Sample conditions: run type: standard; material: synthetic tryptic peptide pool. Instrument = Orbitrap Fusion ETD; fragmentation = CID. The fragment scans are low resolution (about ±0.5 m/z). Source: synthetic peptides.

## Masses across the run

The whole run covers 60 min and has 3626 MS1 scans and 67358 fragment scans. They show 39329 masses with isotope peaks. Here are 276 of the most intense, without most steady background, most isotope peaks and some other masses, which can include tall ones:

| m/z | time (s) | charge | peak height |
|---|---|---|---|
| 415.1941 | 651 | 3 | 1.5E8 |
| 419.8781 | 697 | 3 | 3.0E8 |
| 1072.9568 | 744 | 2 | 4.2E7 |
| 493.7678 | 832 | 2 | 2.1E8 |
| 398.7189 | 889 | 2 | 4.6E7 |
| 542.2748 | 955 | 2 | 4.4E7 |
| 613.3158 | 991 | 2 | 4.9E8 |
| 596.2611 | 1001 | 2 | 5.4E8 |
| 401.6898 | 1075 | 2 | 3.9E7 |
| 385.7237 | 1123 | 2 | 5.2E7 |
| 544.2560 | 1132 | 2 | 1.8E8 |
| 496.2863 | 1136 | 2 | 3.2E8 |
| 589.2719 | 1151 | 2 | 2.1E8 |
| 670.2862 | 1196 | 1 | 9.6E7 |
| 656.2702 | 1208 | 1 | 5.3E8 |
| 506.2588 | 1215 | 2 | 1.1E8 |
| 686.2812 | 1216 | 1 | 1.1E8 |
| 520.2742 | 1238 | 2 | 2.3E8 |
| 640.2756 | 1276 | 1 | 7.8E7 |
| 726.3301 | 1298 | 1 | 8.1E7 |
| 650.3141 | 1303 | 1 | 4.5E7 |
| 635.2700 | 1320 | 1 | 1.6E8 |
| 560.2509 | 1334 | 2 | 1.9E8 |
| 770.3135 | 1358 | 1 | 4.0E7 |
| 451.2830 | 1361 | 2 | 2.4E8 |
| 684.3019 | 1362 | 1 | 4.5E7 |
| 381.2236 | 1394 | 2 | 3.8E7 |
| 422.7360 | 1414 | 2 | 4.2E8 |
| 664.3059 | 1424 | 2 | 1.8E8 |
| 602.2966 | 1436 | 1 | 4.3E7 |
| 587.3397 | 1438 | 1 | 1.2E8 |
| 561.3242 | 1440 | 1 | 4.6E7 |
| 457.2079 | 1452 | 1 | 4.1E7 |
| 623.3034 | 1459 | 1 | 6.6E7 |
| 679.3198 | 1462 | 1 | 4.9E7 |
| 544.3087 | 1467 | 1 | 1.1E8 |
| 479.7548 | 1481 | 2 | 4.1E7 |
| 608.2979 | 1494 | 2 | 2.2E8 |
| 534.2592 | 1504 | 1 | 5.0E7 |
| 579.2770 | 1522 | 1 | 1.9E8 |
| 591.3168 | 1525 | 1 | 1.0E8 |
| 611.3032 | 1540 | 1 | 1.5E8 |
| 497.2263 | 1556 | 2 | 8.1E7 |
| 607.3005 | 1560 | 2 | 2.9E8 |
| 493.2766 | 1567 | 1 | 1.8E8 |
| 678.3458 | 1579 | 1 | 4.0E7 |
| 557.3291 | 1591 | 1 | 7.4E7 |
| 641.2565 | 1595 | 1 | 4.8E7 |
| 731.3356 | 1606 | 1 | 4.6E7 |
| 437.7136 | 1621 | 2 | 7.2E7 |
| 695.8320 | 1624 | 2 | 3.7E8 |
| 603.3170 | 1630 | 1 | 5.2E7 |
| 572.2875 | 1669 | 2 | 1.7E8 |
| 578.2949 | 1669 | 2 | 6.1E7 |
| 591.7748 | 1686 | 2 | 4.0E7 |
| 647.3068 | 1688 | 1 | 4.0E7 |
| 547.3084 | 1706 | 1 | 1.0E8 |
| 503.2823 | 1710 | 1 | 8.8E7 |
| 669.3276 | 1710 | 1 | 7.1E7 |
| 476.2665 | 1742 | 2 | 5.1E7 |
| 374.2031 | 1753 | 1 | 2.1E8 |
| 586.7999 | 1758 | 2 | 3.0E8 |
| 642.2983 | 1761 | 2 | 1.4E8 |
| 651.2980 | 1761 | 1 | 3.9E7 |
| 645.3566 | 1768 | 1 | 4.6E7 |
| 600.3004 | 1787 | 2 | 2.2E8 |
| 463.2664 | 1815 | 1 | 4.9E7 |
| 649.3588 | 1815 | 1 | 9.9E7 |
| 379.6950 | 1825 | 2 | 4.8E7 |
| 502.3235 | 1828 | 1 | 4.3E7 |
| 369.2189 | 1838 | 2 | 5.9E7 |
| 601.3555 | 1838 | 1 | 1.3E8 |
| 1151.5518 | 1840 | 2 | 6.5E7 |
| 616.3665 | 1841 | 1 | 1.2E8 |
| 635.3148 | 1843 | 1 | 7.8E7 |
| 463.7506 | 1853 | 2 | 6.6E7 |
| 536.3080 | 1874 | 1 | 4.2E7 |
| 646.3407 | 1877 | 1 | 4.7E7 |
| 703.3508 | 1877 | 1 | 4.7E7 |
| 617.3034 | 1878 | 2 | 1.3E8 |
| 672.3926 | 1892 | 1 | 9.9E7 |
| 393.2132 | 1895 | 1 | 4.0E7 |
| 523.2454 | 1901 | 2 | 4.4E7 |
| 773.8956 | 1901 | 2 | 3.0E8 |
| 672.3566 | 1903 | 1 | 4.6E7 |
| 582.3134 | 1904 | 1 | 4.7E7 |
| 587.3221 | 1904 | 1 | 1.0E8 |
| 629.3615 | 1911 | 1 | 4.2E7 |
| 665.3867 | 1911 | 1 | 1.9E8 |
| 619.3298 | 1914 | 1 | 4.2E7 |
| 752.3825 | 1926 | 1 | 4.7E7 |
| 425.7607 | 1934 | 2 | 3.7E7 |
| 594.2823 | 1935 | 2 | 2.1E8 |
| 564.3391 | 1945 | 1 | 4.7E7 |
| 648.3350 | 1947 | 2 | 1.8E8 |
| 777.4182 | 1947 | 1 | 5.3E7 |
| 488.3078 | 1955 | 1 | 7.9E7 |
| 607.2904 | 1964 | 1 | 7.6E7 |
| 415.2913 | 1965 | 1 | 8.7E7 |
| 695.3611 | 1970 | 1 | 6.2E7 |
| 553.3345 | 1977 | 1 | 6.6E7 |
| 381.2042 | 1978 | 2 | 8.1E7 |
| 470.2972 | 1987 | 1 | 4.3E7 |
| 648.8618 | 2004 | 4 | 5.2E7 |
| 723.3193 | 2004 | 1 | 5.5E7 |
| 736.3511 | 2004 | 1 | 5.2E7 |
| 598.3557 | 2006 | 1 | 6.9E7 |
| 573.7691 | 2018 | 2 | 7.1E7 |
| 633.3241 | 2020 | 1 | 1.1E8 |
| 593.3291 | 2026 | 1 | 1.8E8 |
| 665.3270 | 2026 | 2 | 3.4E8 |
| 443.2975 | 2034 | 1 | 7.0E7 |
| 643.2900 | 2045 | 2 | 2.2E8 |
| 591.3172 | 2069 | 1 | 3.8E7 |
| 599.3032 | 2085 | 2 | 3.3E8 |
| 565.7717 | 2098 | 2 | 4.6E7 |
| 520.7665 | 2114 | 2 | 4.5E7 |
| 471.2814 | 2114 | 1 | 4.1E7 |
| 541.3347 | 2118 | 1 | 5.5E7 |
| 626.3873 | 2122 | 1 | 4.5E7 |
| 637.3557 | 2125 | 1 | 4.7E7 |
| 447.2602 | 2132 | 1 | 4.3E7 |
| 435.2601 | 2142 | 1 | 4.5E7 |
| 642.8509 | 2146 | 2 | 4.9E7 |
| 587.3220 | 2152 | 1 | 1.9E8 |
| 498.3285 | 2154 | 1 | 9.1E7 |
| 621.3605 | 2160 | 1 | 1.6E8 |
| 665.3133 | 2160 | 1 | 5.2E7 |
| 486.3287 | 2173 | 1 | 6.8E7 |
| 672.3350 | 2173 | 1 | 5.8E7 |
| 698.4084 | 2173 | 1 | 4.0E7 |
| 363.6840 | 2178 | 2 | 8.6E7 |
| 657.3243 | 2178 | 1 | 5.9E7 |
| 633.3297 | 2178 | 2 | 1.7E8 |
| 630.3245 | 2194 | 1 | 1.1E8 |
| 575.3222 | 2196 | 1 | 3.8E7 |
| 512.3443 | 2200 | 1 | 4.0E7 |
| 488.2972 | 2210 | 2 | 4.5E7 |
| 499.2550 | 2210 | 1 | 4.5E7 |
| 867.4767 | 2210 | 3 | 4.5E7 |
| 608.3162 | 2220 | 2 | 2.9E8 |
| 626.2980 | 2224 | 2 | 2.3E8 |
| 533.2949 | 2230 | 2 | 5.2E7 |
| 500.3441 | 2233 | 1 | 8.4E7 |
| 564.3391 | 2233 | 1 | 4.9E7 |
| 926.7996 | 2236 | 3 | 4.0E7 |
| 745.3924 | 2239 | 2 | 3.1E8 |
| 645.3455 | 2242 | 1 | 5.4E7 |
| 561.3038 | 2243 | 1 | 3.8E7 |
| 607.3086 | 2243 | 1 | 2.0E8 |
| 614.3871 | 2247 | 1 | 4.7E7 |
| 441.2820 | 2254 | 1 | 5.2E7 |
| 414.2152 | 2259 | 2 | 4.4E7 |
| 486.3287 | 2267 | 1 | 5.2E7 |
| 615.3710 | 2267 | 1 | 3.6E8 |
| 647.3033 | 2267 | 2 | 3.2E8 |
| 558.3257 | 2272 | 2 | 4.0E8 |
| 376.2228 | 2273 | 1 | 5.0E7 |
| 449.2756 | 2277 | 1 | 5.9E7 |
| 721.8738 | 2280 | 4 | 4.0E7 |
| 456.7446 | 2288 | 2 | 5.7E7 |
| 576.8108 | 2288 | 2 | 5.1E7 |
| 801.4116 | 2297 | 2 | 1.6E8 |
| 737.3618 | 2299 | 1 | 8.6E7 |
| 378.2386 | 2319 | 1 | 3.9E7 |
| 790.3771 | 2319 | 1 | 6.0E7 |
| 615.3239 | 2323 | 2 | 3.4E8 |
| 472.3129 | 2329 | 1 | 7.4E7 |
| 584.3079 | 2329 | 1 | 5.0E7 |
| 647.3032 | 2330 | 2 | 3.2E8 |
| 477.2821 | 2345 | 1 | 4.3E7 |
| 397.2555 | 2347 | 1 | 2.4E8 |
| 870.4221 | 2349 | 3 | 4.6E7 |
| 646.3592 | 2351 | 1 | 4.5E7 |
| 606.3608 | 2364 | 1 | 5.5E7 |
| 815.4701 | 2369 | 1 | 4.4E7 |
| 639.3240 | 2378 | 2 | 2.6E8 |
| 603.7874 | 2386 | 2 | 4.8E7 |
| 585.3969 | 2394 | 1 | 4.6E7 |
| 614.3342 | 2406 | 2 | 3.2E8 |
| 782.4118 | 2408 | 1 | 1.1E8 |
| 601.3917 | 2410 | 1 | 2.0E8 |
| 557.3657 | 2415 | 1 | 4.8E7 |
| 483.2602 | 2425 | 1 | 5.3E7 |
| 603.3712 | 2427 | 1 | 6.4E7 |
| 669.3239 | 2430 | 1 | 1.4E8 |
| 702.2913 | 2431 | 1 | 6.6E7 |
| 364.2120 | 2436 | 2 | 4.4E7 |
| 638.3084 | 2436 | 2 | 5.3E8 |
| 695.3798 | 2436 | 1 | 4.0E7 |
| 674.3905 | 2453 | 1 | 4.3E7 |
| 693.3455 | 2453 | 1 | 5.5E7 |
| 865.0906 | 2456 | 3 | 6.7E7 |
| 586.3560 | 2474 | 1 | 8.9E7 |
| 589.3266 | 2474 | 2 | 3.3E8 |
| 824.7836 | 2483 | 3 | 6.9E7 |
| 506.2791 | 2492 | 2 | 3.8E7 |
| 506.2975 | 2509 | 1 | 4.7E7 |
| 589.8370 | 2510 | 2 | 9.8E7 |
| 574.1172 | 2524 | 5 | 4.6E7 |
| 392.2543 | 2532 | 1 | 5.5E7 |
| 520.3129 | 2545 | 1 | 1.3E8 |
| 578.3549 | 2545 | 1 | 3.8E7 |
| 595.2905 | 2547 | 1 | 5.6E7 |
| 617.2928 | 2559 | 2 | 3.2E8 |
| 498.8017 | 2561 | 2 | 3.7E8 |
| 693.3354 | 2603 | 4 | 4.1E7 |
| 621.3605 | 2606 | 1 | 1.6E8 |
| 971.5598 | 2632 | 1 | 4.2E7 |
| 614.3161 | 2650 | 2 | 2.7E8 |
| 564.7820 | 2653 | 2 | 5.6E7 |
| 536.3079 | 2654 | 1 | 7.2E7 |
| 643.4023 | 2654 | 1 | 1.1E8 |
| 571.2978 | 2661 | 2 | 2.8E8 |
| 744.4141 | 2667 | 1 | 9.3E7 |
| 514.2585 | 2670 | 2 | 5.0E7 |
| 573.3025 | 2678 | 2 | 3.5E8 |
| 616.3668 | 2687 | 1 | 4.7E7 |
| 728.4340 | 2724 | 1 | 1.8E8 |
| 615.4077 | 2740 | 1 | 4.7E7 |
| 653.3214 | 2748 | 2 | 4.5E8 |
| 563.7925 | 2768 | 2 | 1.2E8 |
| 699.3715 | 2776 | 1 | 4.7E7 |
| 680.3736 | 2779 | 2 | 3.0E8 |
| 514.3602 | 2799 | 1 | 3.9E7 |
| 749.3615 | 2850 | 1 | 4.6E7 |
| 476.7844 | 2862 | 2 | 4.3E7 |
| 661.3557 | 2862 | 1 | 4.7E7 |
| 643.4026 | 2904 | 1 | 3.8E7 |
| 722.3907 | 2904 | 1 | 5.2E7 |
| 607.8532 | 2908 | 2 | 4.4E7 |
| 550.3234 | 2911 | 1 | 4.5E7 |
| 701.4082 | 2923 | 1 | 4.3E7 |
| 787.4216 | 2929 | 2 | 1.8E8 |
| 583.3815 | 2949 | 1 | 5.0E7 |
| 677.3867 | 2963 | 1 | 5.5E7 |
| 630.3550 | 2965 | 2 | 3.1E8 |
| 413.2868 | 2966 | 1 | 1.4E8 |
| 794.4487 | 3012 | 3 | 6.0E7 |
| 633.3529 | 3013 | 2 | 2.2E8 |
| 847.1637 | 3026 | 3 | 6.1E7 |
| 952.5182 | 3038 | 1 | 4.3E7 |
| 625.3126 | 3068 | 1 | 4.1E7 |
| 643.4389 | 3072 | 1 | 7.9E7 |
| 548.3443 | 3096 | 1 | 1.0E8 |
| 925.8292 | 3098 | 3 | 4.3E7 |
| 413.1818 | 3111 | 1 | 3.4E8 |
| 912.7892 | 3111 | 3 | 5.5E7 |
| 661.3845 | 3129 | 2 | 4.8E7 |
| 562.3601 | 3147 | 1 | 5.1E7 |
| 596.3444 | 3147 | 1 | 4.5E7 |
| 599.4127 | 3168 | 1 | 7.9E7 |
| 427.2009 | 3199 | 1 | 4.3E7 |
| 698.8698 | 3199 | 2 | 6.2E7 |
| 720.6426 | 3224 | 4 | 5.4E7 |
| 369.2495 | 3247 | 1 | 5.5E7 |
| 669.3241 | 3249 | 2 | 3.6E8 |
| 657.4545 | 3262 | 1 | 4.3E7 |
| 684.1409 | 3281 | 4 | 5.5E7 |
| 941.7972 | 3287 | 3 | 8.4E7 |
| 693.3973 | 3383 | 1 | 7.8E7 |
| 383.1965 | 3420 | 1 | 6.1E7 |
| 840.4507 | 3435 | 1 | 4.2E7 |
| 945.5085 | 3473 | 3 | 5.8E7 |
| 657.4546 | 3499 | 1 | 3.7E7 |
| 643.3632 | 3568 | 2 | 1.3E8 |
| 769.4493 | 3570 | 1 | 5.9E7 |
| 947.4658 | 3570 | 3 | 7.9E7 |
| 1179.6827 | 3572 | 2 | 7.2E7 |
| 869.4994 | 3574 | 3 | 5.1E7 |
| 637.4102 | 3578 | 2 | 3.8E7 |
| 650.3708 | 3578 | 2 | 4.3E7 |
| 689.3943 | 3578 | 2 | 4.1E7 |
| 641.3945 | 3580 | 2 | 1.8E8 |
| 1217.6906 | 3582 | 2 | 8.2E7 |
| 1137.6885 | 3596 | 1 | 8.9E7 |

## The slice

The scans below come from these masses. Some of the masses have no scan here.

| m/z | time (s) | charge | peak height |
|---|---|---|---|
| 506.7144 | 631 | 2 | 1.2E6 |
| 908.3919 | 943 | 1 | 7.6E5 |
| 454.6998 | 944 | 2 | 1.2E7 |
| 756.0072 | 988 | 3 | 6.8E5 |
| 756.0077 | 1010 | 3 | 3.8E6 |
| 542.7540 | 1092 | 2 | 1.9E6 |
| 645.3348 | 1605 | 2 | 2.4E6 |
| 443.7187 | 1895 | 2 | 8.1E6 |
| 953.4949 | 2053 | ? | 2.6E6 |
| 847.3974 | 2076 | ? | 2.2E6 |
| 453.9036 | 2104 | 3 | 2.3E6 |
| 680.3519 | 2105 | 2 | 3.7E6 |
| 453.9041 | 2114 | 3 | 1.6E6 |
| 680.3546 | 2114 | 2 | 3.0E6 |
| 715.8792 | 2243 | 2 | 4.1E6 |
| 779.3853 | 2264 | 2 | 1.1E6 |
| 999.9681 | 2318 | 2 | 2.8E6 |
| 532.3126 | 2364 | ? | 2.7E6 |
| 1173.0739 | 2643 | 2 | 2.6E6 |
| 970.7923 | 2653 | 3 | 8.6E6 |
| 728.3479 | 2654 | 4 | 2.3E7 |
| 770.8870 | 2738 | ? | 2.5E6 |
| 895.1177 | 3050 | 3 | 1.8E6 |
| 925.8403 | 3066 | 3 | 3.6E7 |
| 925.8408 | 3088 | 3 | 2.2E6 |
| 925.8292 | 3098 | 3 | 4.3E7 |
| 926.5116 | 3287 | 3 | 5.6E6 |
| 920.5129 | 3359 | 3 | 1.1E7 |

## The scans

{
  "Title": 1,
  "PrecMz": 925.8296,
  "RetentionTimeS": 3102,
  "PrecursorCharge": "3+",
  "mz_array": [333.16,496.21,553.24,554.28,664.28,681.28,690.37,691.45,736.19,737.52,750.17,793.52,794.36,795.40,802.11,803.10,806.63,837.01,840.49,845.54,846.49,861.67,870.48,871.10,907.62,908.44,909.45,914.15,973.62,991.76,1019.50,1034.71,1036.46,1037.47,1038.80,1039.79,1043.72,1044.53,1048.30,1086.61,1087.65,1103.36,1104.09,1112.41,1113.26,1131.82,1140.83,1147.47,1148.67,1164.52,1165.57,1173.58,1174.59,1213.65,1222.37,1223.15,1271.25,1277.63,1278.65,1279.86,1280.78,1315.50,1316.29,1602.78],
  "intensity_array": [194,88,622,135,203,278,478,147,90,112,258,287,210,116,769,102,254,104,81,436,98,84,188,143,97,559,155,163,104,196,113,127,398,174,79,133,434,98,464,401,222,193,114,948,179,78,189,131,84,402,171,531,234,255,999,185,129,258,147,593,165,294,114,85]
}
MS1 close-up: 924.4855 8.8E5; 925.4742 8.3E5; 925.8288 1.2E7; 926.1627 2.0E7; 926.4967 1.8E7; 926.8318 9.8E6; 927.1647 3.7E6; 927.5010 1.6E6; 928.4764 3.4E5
Peptide call: YSVKVLPWLSPEVLQQNLQGYDAK 0.99
Peak labels:
y_3 333.16
y_4 496.21
y_5 553.24
y_5 M+1 554.28
y_6-NH3 664.28
y_6 681.28
b_6 690.37
b_6 M+1 691.45
b_13(2+) 750.17
y_7 794.36
y_7 M+1 795.40
y_14(2+) 802.11
b_14(2+) 806.63
y_15(2+) 845.54
b_15-H2O(2+) 861.67
b_15(2+) 870.48
y_8 908.44
y_8 M+1 909.45
b_8 973.62
b_17(2+) 991.76
y_9-NH3 1019.50
y_9 1036.46
y_9 M+1 1037.47
b_18-H2O(2+) 1038.80
y_18(2+) 1043.72
b_18(2+) 1048.30
b_9 1086.61
b_9 M+1 1087.65
b_19(2+) 1112.41
b_20-H2O(2+) 1131.82
b_20(2+) 1140.83
y_10-NH3 1147.47
y_10 1164.52
y_10 M+1 1165.57
b_10 1173.58
b_10 M+1 1174.59
b_21(2+) 1222.37
y_11 1277.63
y_11 M+1 1278.65
b_22(2+) 1279.86
b_23(2+) 1315.50
y_14 1602.78

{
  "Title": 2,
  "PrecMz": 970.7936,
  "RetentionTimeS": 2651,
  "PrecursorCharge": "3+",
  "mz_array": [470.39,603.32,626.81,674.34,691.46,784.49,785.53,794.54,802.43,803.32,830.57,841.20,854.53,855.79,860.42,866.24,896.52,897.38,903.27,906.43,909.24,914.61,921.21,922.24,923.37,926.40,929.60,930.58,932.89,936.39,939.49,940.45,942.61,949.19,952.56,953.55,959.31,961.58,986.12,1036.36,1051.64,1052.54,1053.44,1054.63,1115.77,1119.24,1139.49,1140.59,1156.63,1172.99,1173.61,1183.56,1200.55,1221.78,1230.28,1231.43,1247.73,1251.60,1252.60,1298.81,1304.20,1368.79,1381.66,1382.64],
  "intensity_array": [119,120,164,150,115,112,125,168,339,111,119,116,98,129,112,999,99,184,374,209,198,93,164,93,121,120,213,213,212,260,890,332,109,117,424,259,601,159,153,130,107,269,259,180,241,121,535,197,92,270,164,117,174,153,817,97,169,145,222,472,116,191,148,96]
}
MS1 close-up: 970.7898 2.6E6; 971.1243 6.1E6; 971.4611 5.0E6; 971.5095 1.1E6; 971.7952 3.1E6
Peptide call: NAEHNDC(+57.02)VIFSLEELSLHQQEIER 0.99
Peak labels:
y_10(2+) 626.81
y_5 674.34
y_6 802.43
y_6 M+1 803.32
b_7 841.20
y_21(3+) 866.24
b_8-NH3 923.37
y_15(2+) 929.60
y_7 939.49
y_16(2+) 986.12
y_8 1052.54
y_18(2+) 1115.77
b_19(2+) 1119.24
y_9 1139.49
y_9 M+1 1140.59
y_19(2+) 1172.99
b_10 1200.55
y_20(2+) 1230.28
b_21(2+) 1247.73
y_10 1252.60
y_21(2+) 1298.81
b_22(2+) 1304.20
b_23(2+) 1368.79
y_11 1381.66

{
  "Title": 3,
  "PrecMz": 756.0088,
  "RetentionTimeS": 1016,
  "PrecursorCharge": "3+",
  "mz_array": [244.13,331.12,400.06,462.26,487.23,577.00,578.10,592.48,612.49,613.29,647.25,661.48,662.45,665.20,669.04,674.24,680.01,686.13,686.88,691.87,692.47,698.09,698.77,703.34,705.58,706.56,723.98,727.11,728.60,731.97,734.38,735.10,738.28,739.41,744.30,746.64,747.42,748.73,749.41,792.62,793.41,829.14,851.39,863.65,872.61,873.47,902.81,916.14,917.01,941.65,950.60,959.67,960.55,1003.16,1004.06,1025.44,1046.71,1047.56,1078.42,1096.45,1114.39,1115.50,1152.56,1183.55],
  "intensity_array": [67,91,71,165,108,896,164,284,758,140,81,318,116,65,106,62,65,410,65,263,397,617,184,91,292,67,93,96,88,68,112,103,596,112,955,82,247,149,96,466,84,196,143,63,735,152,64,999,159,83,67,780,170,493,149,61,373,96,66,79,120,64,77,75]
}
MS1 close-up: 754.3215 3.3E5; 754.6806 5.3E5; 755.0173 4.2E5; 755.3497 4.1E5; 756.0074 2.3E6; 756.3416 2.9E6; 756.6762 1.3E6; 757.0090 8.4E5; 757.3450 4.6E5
Peptide call: SSSSSSC(+57.02)SSSVAPSQHLQPM(+15.99)AK 0.99
Peak labels:
b_3-H2O 244.13
b_4-H2O 331.12
y_4 462.26
y_10(2+) 577.00
y_11(2+) 612.49
b_7-H2O 665.20
y_19(3+) 669.04
y_20(3+) 698.09
y_6 703.34
y_13(2+) 705.58
y_21(3+) 727.11
y_14(2+) 748.73
y_15(2+) 792.62
y_16-H2O(2+) 863.65
y_16(2+) 872.61
b_18(2+) 902.81
y_17(2+) 916.14
y_18(2+) 959.67
y_19(2+) 1003.16
y_20(2+) 1046.71
b_12-H2O 1096.45
b_12 1114.39
b_12 M+1 1115.50
y_10 1152.56

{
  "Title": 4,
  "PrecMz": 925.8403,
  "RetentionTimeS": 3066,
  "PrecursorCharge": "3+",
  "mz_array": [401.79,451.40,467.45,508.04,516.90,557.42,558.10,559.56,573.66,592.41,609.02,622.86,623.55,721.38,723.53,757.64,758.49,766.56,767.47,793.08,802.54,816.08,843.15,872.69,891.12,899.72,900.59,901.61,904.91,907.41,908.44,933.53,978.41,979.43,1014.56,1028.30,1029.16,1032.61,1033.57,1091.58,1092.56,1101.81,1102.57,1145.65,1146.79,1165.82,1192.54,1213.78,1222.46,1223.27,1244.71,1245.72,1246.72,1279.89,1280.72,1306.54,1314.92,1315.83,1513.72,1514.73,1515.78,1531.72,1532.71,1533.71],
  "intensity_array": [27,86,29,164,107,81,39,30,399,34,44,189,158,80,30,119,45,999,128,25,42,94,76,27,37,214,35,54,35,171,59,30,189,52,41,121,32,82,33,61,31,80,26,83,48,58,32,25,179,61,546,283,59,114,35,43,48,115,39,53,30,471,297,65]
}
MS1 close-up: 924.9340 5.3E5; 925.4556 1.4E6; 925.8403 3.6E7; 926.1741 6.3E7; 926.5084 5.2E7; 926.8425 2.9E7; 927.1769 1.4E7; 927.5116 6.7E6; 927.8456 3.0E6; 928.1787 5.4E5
Peptide call: MPGARPLPLVLVPQNTLAWM(+15.99)QLDAK 0.99
Peak labels:
b_10(2+) 516.90
b_11(2+) 573.66
b_12(2+) 622.86
y_6 721.38
y_13(2+) 766.56
y_14(2+) 816.08
b_16(2+) 843.15
b_17(2+) 899.72
y_7 907.41
y_7 M+1 908.44
b_9 933.53
y_8 978.41
y_8 M+1 979.43
b_10-H2O 1014.56
b_19(2+) 1028.30
b_10 1032.61
b_10 M+1 1033.57
y_9 1091.58
b_20(2+) 1101.81
b_11 1145.65
b_11 M+1 1146.79
b_21(2+) 1165.82
y_10 1192.54
b_22(2+) 1222.46
b_12 1244.71
b_23(2+) 1279.89
y_11 1306.54
y_13-H2O 1513.72
y_13-NH3 1514.73
y_13-NH3 M+1 1515.78
y_13 1531.72
y_13 M+1 1532.71

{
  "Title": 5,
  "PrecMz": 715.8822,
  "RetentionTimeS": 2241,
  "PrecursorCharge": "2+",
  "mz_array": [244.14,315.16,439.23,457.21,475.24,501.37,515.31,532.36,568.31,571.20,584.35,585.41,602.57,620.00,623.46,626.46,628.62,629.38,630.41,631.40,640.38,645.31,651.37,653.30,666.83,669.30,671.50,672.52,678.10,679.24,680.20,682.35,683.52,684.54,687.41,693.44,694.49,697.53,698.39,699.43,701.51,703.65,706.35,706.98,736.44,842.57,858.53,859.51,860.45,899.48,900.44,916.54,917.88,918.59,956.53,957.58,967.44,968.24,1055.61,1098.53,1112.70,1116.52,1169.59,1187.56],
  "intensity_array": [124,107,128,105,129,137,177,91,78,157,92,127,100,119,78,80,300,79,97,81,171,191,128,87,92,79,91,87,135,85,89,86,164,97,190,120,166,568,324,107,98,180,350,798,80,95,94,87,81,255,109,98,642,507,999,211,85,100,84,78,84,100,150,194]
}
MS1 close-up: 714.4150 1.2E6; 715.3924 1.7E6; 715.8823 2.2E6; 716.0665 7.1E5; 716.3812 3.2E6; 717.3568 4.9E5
Peptide call: SSSGGVGGDVLSLAPK 0.90
Peak labels:
y_2 244.14
y_3 315.16
b_6-H2O 457.21
b_6 475.24
y_5 515.31
b_7 532.36
b_8-H2O 571.20
y_13(2+) 585.41
y_14(2+) or y_6 628.62
parent-H2O(2+) 706.98
y_8 842.57
y_9 899.48
y_9 M+1 900.44
b_11 916.54
y_10 956.53
y_10 M+1 957.58
y_11 1055.61
b_13-H2O 1098.53
y_12 1112.70
b_13 1116.52
y_13 or b_14-H2O 1169.59
b_14 1187.56

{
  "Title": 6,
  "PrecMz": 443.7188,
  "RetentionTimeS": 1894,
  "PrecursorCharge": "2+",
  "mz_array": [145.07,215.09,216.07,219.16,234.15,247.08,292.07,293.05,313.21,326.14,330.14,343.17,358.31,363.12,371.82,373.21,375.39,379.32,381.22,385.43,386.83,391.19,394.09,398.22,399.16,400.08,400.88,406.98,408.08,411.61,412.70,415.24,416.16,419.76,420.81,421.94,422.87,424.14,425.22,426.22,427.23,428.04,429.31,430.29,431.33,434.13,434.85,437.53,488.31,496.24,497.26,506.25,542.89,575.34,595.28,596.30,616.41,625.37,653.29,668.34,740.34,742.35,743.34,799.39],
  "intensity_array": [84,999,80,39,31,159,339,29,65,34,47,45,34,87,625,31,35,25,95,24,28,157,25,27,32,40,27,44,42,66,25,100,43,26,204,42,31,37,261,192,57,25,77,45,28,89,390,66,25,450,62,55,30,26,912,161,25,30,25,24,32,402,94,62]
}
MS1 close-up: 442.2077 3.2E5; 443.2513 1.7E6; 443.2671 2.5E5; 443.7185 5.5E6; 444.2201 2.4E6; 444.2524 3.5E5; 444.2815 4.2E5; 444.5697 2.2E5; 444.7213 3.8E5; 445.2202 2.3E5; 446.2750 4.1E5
Peptide call: SGFVDFSK 0.99
Peak labels:
b_2 145.07
y_2 234.15
b_3 292.07
y_6(2+) 371.82
b_4-H2O 373.21
y_3 381.22
b_4 391.19
parent-H2O(2+) 434.85
y_4 496.24
y_4 M+1 497.26
b_5 506.25
y_5 595.28
y_5 M+1 596.30
b_6 653.29
b_7 740.34
y_6 742.35
y_6 M+1 743.34
y_7 799.39

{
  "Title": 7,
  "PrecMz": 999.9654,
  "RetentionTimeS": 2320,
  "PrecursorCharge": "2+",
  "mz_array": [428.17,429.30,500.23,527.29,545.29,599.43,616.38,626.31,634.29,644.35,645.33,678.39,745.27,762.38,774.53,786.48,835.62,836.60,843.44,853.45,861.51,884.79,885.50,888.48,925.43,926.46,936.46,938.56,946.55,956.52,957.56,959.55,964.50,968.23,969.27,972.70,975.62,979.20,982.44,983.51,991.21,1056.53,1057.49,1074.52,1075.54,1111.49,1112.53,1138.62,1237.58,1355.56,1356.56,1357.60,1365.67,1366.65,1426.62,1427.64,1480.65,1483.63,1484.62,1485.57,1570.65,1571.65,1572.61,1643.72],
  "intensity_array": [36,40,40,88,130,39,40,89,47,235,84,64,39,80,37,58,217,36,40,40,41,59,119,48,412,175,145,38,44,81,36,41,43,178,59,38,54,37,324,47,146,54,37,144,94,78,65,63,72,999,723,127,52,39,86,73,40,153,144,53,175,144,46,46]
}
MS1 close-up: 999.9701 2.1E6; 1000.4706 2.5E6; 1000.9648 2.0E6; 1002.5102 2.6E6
Peptide call: MVVVSGAPM(+15.99)SVYQDYSLH 0.99
Peak labels:
b_4 429.30
a_6 545.29
a_7 616.38
b_7-H2O 626.31
y_5 634.29
b_7 644.35
b_7 M+1 645.33
y_11(2+) 678.39
y_6-NH3 745.27
y_6 762.38
y_15(2+) 835.62
b_9 888.48
y_7 925.43
y_7 M+1 926.46
parent-H2O(2+) 991.21
b_11-H2O 1056.53
b_11-H2O M+1 1057.49
b_11 1074.52
b_11 M+1 1075.54
y_9 1111.49
y_9 M+1 1112.53
b_12 1237.58
y_11 1355.56
y_11 M+1 1356.56
b_13 1365.67
b_13 M+1 1366.65
y_12 1426.62
y_12 M+1 1427.64
b_14 1480.65
y_13 1483.63
y_13 M+1 1484.62
y_14 1570.65
y_14 M+1 1571.65
b_15 1643.72

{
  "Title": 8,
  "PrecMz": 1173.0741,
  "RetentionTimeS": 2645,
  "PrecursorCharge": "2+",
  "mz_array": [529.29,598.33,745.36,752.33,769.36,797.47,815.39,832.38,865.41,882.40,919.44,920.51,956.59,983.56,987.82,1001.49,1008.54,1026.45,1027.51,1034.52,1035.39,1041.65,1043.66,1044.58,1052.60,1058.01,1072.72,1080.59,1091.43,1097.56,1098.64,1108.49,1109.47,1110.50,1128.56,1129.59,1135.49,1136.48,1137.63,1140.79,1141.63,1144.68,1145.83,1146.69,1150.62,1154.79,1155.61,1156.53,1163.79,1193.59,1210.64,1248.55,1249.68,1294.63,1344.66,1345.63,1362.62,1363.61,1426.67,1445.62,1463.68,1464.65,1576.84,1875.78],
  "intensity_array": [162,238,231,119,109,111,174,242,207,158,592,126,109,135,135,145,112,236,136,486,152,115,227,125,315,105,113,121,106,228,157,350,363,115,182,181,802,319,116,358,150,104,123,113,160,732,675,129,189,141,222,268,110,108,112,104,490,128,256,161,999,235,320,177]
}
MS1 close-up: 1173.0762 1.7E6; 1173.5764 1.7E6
Peptide call: LQLDGNQITNLTDSSFGGTNLH 0.99
Peak labels:
y_6 598.33
y_7 745.36
b_7-NH3 752.33
b_7 769.36
y_8-NH3 815.39
y_8 832.38
b_8-NH3 865.41
b_8 882.40
y_9 919.44
y_9 M+1 920.51
b_9 983.56
y_10 1034.52
y_10 M+1 1035.39
y_20-H2O(2+) 1043.66
y_20(2+) 1052.60
b_10-NH3 1080.59
b_10 1097.56
b_10 M+1 1098.64
y_11 1135.49
y_11 M+1 1136.48
b_11-NH3 1193.59
b_11 1210.64
y_12 1248.55
y_12 M+1 1249.68
b_12-NH3 1294.63
y_13-H2O 1344.66
y_13 1362.62
y_13 M+1 1363.61
b_13 1426.67
y_14-H2O 1445.62
y_14 1463.68
y_14 M+1 1464.65
y_15 1576.84
y_18 1875.78

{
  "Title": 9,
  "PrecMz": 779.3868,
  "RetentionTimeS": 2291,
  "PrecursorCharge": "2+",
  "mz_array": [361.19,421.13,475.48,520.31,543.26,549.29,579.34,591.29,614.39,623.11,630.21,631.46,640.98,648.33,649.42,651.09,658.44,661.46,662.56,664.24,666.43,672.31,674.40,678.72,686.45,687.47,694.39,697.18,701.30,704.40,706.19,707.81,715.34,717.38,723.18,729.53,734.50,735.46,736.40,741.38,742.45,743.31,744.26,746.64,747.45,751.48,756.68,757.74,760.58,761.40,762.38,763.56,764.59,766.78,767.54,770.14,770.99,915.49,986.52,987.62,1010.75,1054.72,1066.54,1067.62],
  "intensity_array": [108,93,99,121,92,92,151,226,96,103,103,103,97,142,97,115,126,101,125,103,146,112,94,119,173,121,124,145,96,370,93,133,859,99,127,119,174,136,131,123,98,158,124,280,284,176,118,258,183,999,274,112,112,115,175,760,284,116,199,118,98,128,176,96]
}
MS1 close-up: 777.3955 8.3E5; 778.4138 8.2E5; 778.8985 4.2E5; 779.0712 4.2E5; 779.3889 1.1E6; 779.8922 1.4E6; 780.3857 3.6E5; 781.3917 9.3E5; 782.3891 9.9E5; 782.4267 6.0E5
Peptide call: NYTISSNSFFHIK 0.95
Peak labels:
b_3-H2O 361.19
b_5 579.34
b_6-H2O 648.33
b_6 666.43
y_6-NH3 761.40
parent-H2O(2+) 770.14
y_9 1066.54
y_9 M+1 1067.62

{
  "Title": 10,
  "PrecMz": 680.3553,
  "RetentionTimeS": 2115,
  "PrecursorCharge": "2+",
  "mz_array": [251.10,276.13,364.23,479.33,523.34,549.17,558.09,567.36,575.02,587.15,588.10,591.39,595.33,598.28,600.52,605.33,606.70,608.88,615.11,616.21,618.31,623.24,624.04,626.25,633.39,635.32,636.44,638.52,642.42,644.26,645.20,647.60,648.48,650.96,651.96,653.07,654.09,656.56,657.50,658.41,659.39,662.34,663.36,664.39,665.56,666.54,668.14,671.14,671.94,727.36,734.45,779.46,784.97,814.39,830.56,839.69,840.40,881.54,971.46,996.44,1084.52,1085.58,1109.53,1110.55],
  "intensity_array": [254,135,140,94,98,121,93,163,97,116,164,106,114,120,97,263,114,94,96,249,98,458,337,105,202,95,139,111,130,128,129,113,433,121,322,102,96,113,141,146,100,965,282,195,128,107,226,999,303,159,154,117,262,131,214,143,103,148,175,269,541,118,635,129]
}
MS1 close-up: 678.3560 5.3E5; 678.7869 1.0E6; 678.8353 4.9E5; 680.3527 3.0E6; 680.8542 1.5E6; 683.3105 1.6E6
Peptide call: LHIDM(+15.99)TPFLKE 0.99
Peak labels:
b_2 251.10
y_2 276.13
b_3 364.23
b_4 479.33
b_5 626.25
y_5 633.39
parent-H2O(2+) 671.14
b_6 727.36
y_6 734.45
y_7 881.54
b_8 971.46
y_8 996.44
b_9 1084.52
b_9 M+1 1085.58
y_9 1109.53
y_9 M+1 1110.55

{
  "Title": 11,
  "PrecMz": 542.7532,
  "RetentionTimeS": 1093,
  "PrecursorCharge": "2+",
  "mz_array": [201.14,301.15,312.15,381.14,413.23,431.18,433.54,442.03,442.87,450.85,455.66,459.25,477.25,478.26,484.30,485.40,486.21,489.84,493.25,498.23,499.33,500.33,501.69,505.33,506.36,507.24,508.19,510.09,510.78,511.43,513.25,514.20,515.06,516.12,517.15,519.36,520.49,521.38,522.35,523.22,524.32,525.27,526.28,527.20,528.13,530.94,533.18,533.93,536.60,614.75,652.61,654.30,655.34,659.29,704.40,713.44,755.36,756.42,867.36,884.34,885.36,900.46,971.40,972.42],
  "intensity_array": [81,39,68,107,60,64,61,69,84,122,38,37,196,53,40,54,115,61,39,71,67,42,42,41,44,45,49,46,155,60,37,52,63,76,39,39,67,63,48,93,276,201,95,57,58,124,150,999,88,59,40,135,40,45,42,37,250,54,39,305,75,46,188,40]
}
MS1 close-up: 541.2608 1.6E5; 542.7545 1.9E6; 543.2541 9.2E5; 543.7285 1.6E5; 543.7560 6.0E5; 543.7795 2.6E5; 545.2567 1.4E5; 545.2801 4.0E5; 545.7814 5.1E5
Peptide call: ISETLC(+57.02)SM(+15.99)K 0.99
Peak labels:
b_2 201.14
b_3-H2O 312.15
y_3 381.14
b_4-H2O 413.23
b_4 431.18
y_7(2+) 442.87
y_8-H2O(2+) 477.25
y_8(2+) 486.21
y_4-H2O 523.22
parent-H2O(2+) 533.93
y_5 654.30
y_5 M+1 655.34
b_6 704.40
y_6 755.36
y_6 M+1 756.42
y_7-NH3 867.36
y_7 884.34
y_7 M+1 885.36
y_8 971.40
y_8 M+1 972.42

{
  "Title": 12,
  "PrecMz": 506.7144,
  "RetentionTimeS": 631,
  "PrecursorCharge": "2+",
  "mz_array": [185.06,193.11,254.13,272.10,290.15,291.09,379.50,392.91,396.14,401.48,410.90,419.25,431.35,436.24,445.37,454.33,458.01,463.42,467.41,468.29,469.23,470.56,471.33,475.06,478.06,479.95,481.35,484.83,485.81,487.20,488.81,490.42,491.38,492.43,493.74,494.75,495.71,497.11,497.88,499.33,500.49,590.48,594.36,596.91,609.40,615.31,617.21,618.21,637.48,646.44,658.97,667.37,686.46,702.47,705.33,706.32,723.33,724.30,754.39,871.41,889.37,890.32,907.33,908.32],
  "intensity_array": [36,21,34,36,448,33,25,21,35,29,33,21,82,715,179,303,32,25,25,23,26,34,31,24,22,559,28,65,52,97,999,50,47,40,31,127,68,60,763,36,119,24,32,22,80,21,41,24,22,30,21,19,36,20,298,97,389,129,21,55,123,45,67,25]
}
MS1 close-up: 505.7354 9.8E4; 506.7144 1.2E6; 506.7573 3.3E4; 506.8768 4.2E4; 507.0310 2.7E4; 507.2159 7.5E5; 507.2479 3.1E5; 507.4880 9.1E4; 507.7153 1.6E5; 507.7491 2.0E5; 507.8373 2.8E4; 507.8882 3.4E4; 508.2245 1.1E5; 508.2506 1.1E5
Peptide call: EEHPTEPSS 0.99
Peak labels:
y_2 193.11
y_3-H2O 272.10
y_3 290.15
b_3 396.14
y_4 419.25
b_8-H2O(2+) 445.37
b_8(2+) 454.33
parent-H2O(2+) 497.88
b_5 594.36
y_6 617.21
b_6-H2O 705.33
b_6-H2O M+1 706.32
b_6 723.33
b_6 M+1 724.30
y_7 754.39
b_8-H2O 889.37
b_8-H2O M+1 890.32
b_8 907.33
b_8 M+1 908.32

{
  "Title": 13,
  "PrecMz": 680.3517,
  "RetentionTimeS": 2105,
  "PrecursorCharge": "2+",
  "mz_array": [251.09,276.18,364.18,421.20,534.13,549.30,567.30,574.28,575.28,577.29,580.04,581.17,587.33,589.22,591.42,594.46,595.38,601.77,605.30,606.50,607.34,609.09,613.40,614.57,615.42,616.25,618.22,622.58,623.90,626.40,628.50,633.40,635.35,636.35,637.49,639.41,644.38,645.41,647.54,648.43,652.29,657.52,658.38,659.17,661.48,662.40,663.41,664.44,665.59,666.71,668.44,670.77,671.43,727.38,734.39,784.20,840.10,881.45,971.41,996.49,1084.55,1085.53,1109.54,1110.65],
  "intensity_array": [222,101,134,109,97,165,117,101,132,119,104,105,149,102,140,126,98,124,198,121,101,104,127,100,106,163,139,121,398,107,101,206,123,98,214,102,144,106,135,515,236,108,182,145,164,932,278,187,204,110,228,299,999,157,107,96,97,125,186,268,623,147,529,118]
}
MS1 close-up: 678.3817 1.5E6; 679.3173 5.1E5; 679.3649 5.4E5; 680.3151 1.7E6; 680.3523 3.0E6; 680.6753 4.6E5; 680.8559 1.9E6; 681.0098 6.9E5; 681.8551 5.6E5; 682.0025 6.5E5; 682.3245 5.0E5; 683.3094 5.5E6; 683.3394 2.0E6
Same precursor as scan 10 and at about the same time. Shared peaks include scan 10's b_8, b_9, y_2, y_5, y_6, y_7, y_8 and y_9.
Peptide call: LHIDM(+15.99)TPFLKE 0.99
Peak labels:
b_2 251.09
y_2 276.18
b_3 364.18
y_10(2+) 623.90
b_5 626.40
y_5 633.40
parent-H2O(2+) 671.43
b_6 727.38
y_6 734.39
y_7 881.45
b_8 971.41
y_8 996.49
b_9 1084.55
b_9 M+1 1085.53
y_9 1109.54
y_9 M+1 1110.65

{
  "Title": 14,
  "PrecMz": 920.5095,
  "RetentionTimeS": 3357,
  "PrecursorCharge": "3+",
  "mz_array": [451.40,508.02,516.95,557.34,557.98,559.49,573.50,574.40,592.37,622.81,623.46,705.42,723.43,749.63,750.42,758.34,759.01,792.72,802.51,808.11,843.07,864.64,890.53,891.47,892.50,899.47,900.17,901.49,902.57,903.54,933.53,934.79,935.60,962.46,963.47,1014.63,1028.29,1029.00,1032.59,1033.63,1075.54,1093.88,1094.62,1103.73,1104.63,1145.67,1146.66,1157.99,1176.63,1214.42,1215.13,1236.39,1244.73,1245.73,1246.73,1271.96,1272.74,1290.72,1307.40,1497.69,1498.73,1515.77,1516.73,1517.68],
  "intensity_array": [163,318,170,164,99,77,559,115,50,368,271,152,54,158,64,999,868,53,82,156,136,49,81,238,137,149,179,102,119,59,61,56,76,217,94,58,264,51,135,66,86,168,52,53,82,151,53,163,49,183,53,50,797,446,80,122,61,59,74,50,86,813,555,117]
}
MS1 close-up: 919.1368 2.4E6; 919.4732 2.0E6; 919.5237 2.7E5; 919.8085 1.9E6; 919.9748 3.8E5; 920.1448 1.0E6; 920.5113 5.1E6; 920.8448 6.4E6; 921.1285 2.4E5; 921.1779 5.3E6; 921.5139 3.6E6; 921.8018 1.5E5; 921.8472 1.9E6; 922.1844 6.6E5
Against scan 4, this peptide measures about 15.99 Da lighter. Recurring here: that scan's b_10(2+), b_11, b_11(2+), b_12, b_12(2+), b_16(2+), b_17(2+) and b_19(2+). Moved by the same mass, divided by the ion's charge: that scan's b_20(2+) to 1093.88, b_21(2+) to 1157.99, b_22(2+) to 1214.42, b_23(2+) to 1271.96, y_7 to 891.47.
Peptide call: MPGARPLPLVLVPQNTLAWMQLDAK 0.99
Peak labels:
b_10(2+) 516.95
y_5-NH3 557.34
b_11(2+) 573.50
b_6-H2O 592.37
b_12(2+) 622.81
y_6 or b_7-H2O 705.42
b_7 723.43
y_13(2+) 758.34
b_15(2+) 792.72
y_14(2+) 808.11
b_16(2+) 843.07
y_15(2+) 864.64
b_17-H2O(2+) 890.53
y_7 891.47
y_7 M+1 892.50
b_17(2+) 899.47
b_9 933.53
y_8 962.46
y_8 M+1 963.47
b_10-H2O 1014.63
b_19(2+) 1028.29
b_10 1032.59
b_10 M+1 1033.63
y_9 1075.54
b_20(2+) 1093.88
b_11 1145.67
b_11 M+1 1146.66
b_21(2+) 1157.99
y_10 1176.63
b_22(2+) 1214.42
b_12 1244.73
b_12 M+1 1245.73
b_23(2+) 1271.96
y_11 1290.72
b_24(2+) 1307.40
y_13-H2O 1497.69
y_13-NH3 1498.73
y_13 1515.77
y_13 M+1 1516.73

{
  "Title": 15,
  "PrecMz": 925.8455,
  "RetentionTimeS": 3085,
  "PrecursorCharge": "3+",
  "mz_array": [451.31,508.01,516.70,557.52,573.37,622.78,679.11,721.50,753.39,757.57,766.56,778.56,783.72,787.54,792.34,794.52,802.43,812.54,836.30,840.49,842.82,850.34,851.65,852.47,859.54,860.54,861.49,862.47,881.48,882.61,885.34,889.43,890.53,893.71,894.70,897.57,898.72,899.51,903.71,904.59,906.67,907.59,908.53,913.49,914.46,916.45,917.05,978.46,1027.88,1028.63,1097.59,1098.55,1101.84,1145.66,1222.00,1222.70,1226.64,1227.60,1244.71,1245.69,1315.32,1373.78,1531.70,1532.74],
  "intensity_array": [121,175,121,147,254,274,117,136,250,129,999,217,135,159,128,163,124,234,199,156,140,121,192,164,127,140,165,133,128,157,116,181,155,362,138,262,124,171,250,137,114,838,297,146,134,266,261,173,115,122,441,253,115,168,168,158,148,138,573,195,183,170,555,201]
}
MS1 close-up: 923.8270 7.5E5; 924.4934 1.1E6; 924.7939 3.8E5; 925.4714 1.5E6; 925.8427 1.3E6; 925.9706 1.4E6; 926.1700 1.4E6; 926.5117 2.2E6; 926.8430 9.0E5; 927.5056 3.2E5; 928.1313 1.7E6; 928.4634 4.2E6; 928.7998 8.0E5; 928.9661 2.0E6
Same precursor as scan 4 and at about the same time. Recurring here: that scan's b_16(2+), b_17(2+), b_20(2+), y_6, y_7, y_8, y_13 and y_13(2+).
Peptide call: MPGARPLPLVLVPQNTLAWM(+15.99)QLDAK 0.90
Peak labels:
b_10(2+) 516.70
b_11(2+) 573.37
b_12(2+) 622.78
y_6 721.50
y_13(2+) 766.56
b_15(2+) or a_8 792.34
b_8-H2O 802.43
b_16(2+) 842.82
y_7-H2O 889.43
b_17(2+) 899.51
y_7 907.59
y_7 M+1 908.53
b_9-NH3 916.45
y_8 978.46
b_20(2+) 1101.84
b_11 1145.66
b_12 1244.71
b_24(2+) 1315.32
y_13 1531.70
y_13 M+1 1532.74

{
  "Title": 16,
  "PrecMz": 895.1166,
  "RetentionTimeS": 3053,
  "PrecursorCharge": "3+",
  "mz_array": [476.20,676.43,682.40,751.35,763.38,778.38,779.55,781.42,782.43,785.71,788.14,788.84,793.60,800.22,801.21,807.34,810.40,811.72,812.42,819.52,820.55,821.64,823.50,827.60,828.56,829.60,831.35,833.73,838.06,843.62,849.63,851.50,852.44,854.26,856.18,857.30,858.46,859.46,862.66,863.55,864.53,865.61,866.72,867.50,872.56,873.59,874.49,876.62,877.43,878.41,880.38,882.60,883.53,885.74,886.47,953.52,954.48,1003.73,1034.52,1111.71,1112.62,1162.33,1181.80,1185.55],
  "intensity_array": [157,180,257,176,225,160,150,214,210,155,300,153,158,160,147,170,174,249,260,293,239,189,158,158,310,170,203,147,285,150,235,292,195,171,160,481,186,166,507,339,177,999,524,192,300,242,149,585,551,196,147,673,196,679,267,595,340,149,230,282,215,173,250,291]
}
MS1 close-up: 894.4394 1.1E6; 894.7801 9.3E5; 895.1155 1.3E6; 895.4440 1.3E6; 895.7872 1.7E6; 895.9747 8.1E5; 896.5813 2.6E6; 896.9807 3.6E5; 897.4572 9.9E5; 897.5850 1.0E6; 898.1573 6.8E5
Peptide call: GPPTTSDLLAPDLLEQGDWSLSQNK picked at isotope +1 0.90
Peak labels:
y_4 476.20
y_6 676.43
y_7 862.66
y_7 M+1 863.55
y_15(2+) 865.61
b_9 882.60
b_9 M+1 883.53
b_10 953.52
b_10 M+1 954.48
y_9 1034.52

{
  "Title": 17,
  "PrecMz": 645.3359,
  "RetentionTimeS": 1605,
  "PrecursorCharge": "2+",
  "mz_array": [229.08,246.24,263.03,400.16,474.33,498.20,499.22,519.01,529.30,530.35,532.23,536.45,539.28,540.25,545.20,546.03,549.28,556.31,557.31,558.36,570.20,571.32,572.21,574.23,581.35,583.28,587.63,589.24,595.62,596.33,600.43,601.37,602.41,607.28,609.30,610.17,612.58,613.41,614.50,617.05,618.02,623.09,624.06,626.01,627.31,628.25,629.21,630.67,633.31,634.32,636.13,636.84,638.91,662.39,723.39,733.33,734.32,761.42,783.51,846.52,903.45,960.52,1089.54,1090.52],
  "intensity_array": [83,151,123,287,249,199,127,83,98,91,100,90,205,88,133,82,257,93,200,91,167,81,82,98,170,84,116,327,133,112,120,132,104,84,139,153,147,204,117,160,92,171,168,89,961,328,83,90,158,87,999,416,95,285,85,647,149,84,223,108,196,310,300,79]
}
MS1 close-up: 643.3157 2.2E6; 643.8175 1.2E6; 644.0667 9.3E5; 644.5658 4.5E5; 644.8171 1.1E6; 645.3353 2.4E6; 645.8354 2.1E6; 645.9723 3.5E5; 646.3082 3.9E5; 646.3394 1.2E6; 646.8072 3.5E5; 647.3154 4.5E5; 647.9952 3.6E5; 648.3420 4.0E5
Peptide call: VTEGGIALDETGK 0.99
Peak labels:
y_5-NH3 532.23
b_6-H2O 539.28
b_6-H2O M+1 540.25
y_5 549.28
b_6 557.31
b_6 M+1 558.36
parent-H2O(2+) 636.13
y_6 662.39
b_8-H2O 723.39
y_7 733.33
y_7 M+1 734.32
y_8 846.52
y_9 903.45
y_10 960.52
y_11 1089.54
y_11 M+1 1090.52

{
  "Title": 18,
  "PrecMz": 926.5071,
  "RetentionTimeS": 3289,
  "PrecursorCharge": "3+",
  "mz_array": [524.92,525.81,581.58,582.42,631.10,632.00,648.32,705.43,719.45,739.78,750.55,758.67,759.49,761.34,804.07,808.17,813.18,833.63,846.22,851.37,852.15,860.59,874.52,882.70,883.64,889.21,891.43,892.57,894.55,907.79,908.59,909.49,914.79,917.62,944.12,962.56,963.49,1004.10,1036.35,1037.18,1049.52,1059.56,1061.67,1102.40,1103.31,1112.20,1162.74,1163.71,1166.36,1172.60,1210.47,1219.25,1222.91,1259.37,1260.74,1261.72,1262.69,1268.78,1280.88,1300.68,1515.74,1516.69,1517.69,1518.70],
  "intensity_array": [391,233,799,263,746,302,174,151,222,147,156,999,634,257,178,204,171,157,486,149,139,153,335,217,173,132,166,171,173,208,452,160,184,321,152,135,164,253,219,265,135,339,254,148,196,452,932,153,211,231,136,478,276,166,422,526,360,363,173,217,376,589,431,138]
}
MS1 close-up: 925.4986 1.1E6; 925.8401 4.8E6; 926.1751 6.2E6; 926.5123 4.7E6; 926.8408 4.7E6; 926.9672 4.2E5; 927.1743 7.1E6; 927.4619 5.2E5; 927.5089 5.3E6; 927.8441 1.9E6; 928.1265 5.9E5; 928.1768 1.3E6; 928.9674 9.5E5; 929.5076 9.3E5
Peptide call: M(+15.99)PGARPLPLVLVPQN(+0.98)TLAWMQLDAK picked at isotope +1 0.40; else M(+15.99)PGARPLPLVLVPQNTLAWMQLDAK picked at isotope +2 0.35; else M(+15.99)PGARPLPLVLVPQ(+0.98)NTLAWMQLDAK picked at isotope +1 0.10
Either deamidation, or the instrument picked a heavier isotope.
Peak labels (top candidate):
b_10(2+) 524.92
b_11(2+) 581.58
b_12(2+) 631.10
y_6 705.43
y_13(2+) 758.67
b_16(2+) 851.37
y_7 891.43
y_16(2+) 914.79
y_8 962.56
b_20(2+) 1102.40
b_21(2+) 1166.36
b_22(2+) 1222.91
b_12 1260.74
y_13 1516.69
y_13 M+1 1517.69

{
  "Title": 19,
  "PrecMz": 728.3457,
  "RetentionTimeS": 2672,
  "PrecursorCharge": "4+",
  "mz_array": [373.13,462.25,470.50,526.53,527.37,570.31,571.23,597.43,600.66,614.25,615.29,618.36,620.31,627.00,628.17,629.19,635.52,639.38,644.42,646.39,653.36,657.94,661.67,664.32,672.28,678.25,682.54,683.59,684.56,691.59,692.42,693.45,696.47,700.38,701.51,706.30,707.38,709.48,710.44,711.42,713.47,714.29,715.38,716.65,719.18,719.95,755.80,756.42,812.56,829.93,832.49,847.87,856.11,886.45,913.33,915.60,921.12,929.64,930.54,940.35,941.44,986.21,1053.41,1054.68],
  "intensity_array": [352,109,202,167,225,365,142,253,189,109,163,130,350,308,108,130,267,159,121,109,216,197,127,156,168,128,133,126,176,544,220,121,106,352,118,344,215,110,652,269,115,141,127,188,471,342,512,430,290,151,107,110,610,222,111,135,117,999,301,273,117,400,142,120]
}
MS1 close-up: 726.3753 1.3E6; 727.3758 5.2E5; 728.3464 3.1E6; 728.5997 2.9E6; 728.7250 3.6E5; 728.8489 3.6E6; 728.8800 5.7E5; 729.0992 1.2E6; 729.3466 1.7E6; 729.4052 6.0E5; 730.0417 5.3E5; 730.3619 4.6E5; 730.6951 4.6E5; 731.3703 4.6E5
Same neutral mass as scan 2, at another charge and at about the same time. Recurring here: that scan's y_10(2+), y_15(2+) and y_16(2+).
Peptide call: NAEHNDC(+57.02)VIFSLEELSLHQQEIER 0.99
Peak labels:
y_9(2+) 570.31
y_15(3+) 620.31
y_10(2+) 627.00
b_11(2+) 644.42
y_11(2+) 691.59
y_12(2+) 755.80
y_13(2+) 812.56
b_14(2+) 829.93
y_14(2+) 856.11
b_15(2+) 886.45
y_15(2+) 929.64
b_8 940.35
b_8 M+1 941.44
y_16(2+) 986.21
b_9 1053.41

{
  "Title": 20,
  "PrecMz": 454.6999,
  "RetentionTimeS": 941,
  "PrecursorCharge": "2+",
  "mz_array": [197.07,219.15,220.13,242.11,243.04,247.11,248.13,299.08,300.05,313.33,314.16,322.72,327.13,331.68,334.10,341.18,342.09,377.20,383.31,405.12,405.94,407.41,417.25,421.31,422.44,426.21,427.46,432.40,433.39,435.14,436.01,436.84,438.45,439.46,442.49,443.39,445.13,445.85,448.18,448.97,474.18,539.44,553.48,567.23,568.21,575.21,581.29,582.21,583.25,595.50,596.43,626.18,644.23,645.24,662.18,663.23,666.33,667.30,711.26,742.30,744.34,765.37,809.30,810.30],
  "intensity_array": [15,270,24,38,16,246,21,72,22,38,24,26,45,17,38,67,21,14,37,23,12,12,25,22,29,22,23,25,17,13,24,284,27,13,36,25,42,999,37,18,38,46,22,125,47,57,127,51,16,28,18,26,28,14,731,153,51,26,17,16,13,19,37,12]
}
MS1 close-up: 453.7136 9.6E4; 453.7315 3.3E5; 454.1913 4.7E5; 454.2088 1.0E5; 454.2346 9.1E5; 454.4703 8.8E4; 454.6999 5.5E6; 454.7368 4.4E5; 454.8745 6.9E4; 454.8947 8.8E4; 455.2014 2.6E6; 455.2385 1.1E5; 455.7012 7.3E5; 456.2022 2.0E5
Peptide call: VFSTC(+57.02)ASH 0.90
Peak labels:
a_2 219.15
b_2 247.11
y_3 314.16
b_3 334.10
b_4-H2O 417.25
parent-H2O(2+) 445.85
y_4 474.18
a_5 567.23
y_5 575.21
y_6-H2O 644.23
y_6-H2O M+1 645.24
y_6 662.18
y_6 M+1 663.23
b_6 666.33
b_6 M+1 667.30
y_7 809.30
y_7 M+1 810.30

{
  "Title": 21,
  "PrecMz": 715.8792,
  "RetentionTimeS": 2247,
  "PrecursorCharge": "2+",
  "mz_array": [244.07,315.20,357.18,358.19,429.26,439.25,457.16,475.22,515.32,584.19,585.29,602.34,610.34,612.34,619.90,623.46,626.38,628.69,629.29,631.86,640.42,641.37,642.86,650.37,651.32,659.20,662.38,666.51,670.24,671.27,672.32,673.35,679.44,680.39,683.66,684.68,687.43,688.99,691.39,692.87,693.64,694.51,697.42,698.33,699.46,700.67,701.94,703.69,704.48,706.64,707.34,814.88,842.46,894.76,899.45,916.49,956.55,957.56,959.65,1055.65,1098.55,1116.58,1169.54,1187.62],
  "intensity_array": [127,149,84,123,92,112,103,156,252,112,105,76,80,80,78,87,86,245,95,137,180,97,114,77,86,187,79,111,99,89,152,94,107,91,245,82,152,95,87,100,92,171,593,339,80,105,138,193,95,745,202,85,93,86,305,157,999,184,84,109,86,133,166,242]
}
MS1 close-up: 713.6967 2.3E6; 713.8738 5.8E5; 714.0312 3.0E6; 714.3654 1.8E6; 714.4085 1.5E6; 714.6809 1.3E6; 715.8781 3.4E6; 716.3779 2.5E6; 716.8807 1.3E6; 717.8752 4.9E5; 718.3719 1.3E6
The same precursor as scan 5 and at about the same time. Recurring here: scan 5's b_13, b_14, y_3, y_5, y_8, y_9, y_10 and y_11.
Peptide call: SSSGGVGGDVLSLAPK 0.99
Peak labels:
b_3-H2O or y_2 244.07
y_3 315.20
b_5-H2O 358.19
b_6-H2O 457.16
b_6 475.22
y_5 515.32
y_14-H2O(2+) 619.90
y_15(2+) 672.32
parent-H2O(2+) 706.64
y_8 842.46
y_9 899.45
b_11 916.49
y_10 956.55
y_10 M+1 957.56
y_11 1055.65
b_13-H2O 1098.55
b_13 1116.58
b_14-H2O or y_13 1169.54
b_14 1187.62

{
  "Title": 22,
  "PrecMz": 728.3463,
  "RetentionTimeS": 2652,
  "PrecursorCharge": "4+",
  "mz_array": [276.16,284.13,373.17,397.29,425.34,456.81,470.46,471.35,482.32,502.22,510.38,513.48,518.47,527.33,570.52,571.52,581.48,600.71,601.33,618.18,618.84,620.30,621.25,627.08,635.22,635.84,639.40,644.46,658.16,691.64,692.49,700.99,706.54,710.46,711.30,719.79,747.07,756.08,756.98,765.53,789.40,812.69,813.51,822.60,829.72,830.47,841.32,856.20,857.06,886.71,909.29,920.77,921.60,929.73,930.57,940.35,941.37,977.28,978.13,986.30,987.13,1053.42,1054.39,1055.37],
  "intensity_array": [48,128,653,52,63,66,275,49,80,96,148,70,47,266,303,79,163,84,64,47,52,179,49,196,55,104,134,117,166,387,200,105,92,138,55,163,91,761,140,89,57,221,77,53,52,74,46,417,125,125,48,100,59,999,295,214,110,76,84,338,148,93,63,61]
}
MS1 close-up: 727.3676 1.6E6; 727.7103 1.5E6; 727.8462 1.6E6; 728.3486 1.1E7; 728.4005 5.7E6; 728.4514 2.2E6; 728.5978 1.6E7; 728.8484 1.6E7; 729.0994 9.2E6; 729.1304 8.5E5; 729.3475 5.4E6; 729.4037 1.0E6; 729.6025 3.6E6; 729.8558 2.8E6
Same precursor as scan 19 and at about the same time. The peaks in common include that scan's y_9(2+), y_10(2+), y_12(2+), y_13(2+), y_14(2+), y_15(2+), y_15(3+) and y_16(2+).
Peptide call: NAEHNDC(+57.02)VIFSLEELSLHQQEIER 0.99
Peak labels:
y_9(2+) 570.52
b_10(2+) 600.71
y_15(3+) 620.30
y_10(2+) 627.08
b_11(2+) 644.46
b_12(2+) 700.99
y_12(2+) 756.08
b_13(2+) 765.53
y_13(2+) 812.69
b_7 841.32
y_14(2+) 856.20
b_15(2+) 886.71
y_22(3+) 909.29
y_15(2+) 929.73
b_8 940.35
b_8 M+1 941.37
y_16(2+) 986.30
b_9 1053.42
b_9 M+1 1054.39

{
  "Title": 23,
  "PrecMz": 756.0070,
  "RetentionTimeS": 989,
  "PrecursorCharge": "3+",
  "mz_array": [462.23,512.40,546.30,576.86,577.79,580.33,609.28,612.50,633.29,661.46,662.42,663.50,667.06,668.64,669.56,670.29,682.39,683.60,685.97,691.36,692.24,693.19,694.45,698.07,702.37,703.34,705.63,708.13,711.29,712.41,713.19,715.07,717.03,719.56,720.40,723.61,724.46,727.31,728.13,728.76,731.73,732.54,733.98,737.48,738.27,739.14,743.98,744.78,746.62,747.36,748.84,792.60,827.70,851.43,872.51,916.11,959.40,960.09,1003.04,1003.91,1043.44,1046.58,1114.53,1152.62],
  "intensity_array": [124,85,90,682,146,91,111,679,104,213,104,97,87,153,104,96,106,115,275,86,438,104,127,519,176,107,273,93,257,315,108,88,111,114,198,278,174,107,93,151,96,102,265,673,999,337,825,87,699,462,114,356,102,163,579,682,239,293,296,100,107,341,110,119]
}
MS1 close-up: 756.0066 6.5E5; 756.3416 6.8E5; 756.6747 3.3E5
Same precursor as scan 3 and at about the same time. Shared peaks include that scan's y_14(2+), y_15(2+), y_16(2+), y_17(2+), y_18(2+), y_19(2+), y_20(2+) and y_20(3+).
Peptide call: SSSSSSC(+57.02)SSSVAPSQHLQPM(+15.99)AK 0.99
Peak labels:
y_4 462.23
y_10(2+) 576.86
y_11(2+) 612.50
y_20(3+) 698.07
y_13(2+) 705.63
y_14(2+) 748.84
y_15(2+) 792.60
y_16(2+) 872.51
y_17(2+) 916.11
y_18(2+) 959.40
y_19(2+) 1003.04
b_11 1043.44
y_20(2+) 1046.58
b_12 1114.53
y_10 1152.62

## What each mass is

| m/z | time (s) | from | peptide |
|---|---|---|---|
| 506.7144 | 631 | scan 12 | EEHPTEPSS |
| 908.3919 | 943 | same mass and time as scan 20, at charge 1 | VFSTC(+57.02)ASH |
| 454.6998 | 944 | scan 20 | VFSTC(+57.02)ASH |
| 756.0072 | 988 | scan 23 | SSSSSSC(+57.02)SSSVAPSQHLQPM(+15.99)AK |
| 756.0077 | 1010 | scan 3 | SSSSSSC(+57.02)SSSVAPSQHLQPM(+15.99)AK |
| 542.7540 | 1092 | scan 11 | ISETLC(+57.02)SM(+15.99)K |
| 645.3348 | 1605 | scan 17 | VTEGGIALDETGK |
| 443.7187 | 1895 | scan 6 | SGFVDFSK |
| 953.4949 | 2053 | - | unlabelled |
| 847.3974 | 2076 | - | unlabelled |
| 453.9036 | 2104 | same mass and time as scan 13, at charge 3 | LHIDM(+15.99)TPFLKE |
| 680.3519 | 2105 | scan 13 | LHIDM(+15.99)TPFLKE |
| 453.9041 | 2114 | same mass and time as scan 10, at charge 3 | LHIDM(+15.99)TPFLKE |
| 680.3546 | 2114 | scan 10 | LHIDM(+15.99)TPFLKE |
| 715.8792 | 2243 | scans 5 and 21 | SSSGGVGGDVLSLAPK |
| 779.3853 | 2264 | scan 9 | NYTISSNSFFHIK |
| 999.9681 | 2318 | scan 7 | MVVVSGAPM(+15.99)SVYQDYSLH |
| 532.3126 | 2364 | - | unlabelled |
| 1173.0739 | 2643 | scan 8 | LQLDGNQITNLTDSSFGGTNLH |
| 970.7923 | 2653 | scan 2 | NAEHNDC(+57.02)VIFSLEELSLHQQEIER |
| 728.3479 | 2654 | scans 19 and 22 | NAEHNDC(+57.02)VIFSLEELSLHQQEIER |
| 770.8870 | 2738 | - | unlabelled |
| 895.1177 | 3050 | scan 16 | GPPTTSDLLAPDLLEQGDWSLSQNK picked at isotope +1 |
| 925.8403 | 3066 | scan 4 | MPGARPLPLVLVPQNTLAWM(+15.99)QLDAK |
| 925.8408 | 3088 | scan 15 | MPGARPLPLVLVPQNTLAWM(+15.99)QLDAK |
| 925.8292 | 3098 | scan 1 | YSVKVLPWLSPEVLQQNLQGYDAK |
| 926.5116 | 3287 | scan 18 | M(+15.99)PGARPLPLVLVPQN(+0.98)TLAWMQLDAK picked at isotope +1 (uncertain) |
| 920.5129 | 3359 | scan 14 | MPGARPLPLVLVPQNTLAWMQLDAK |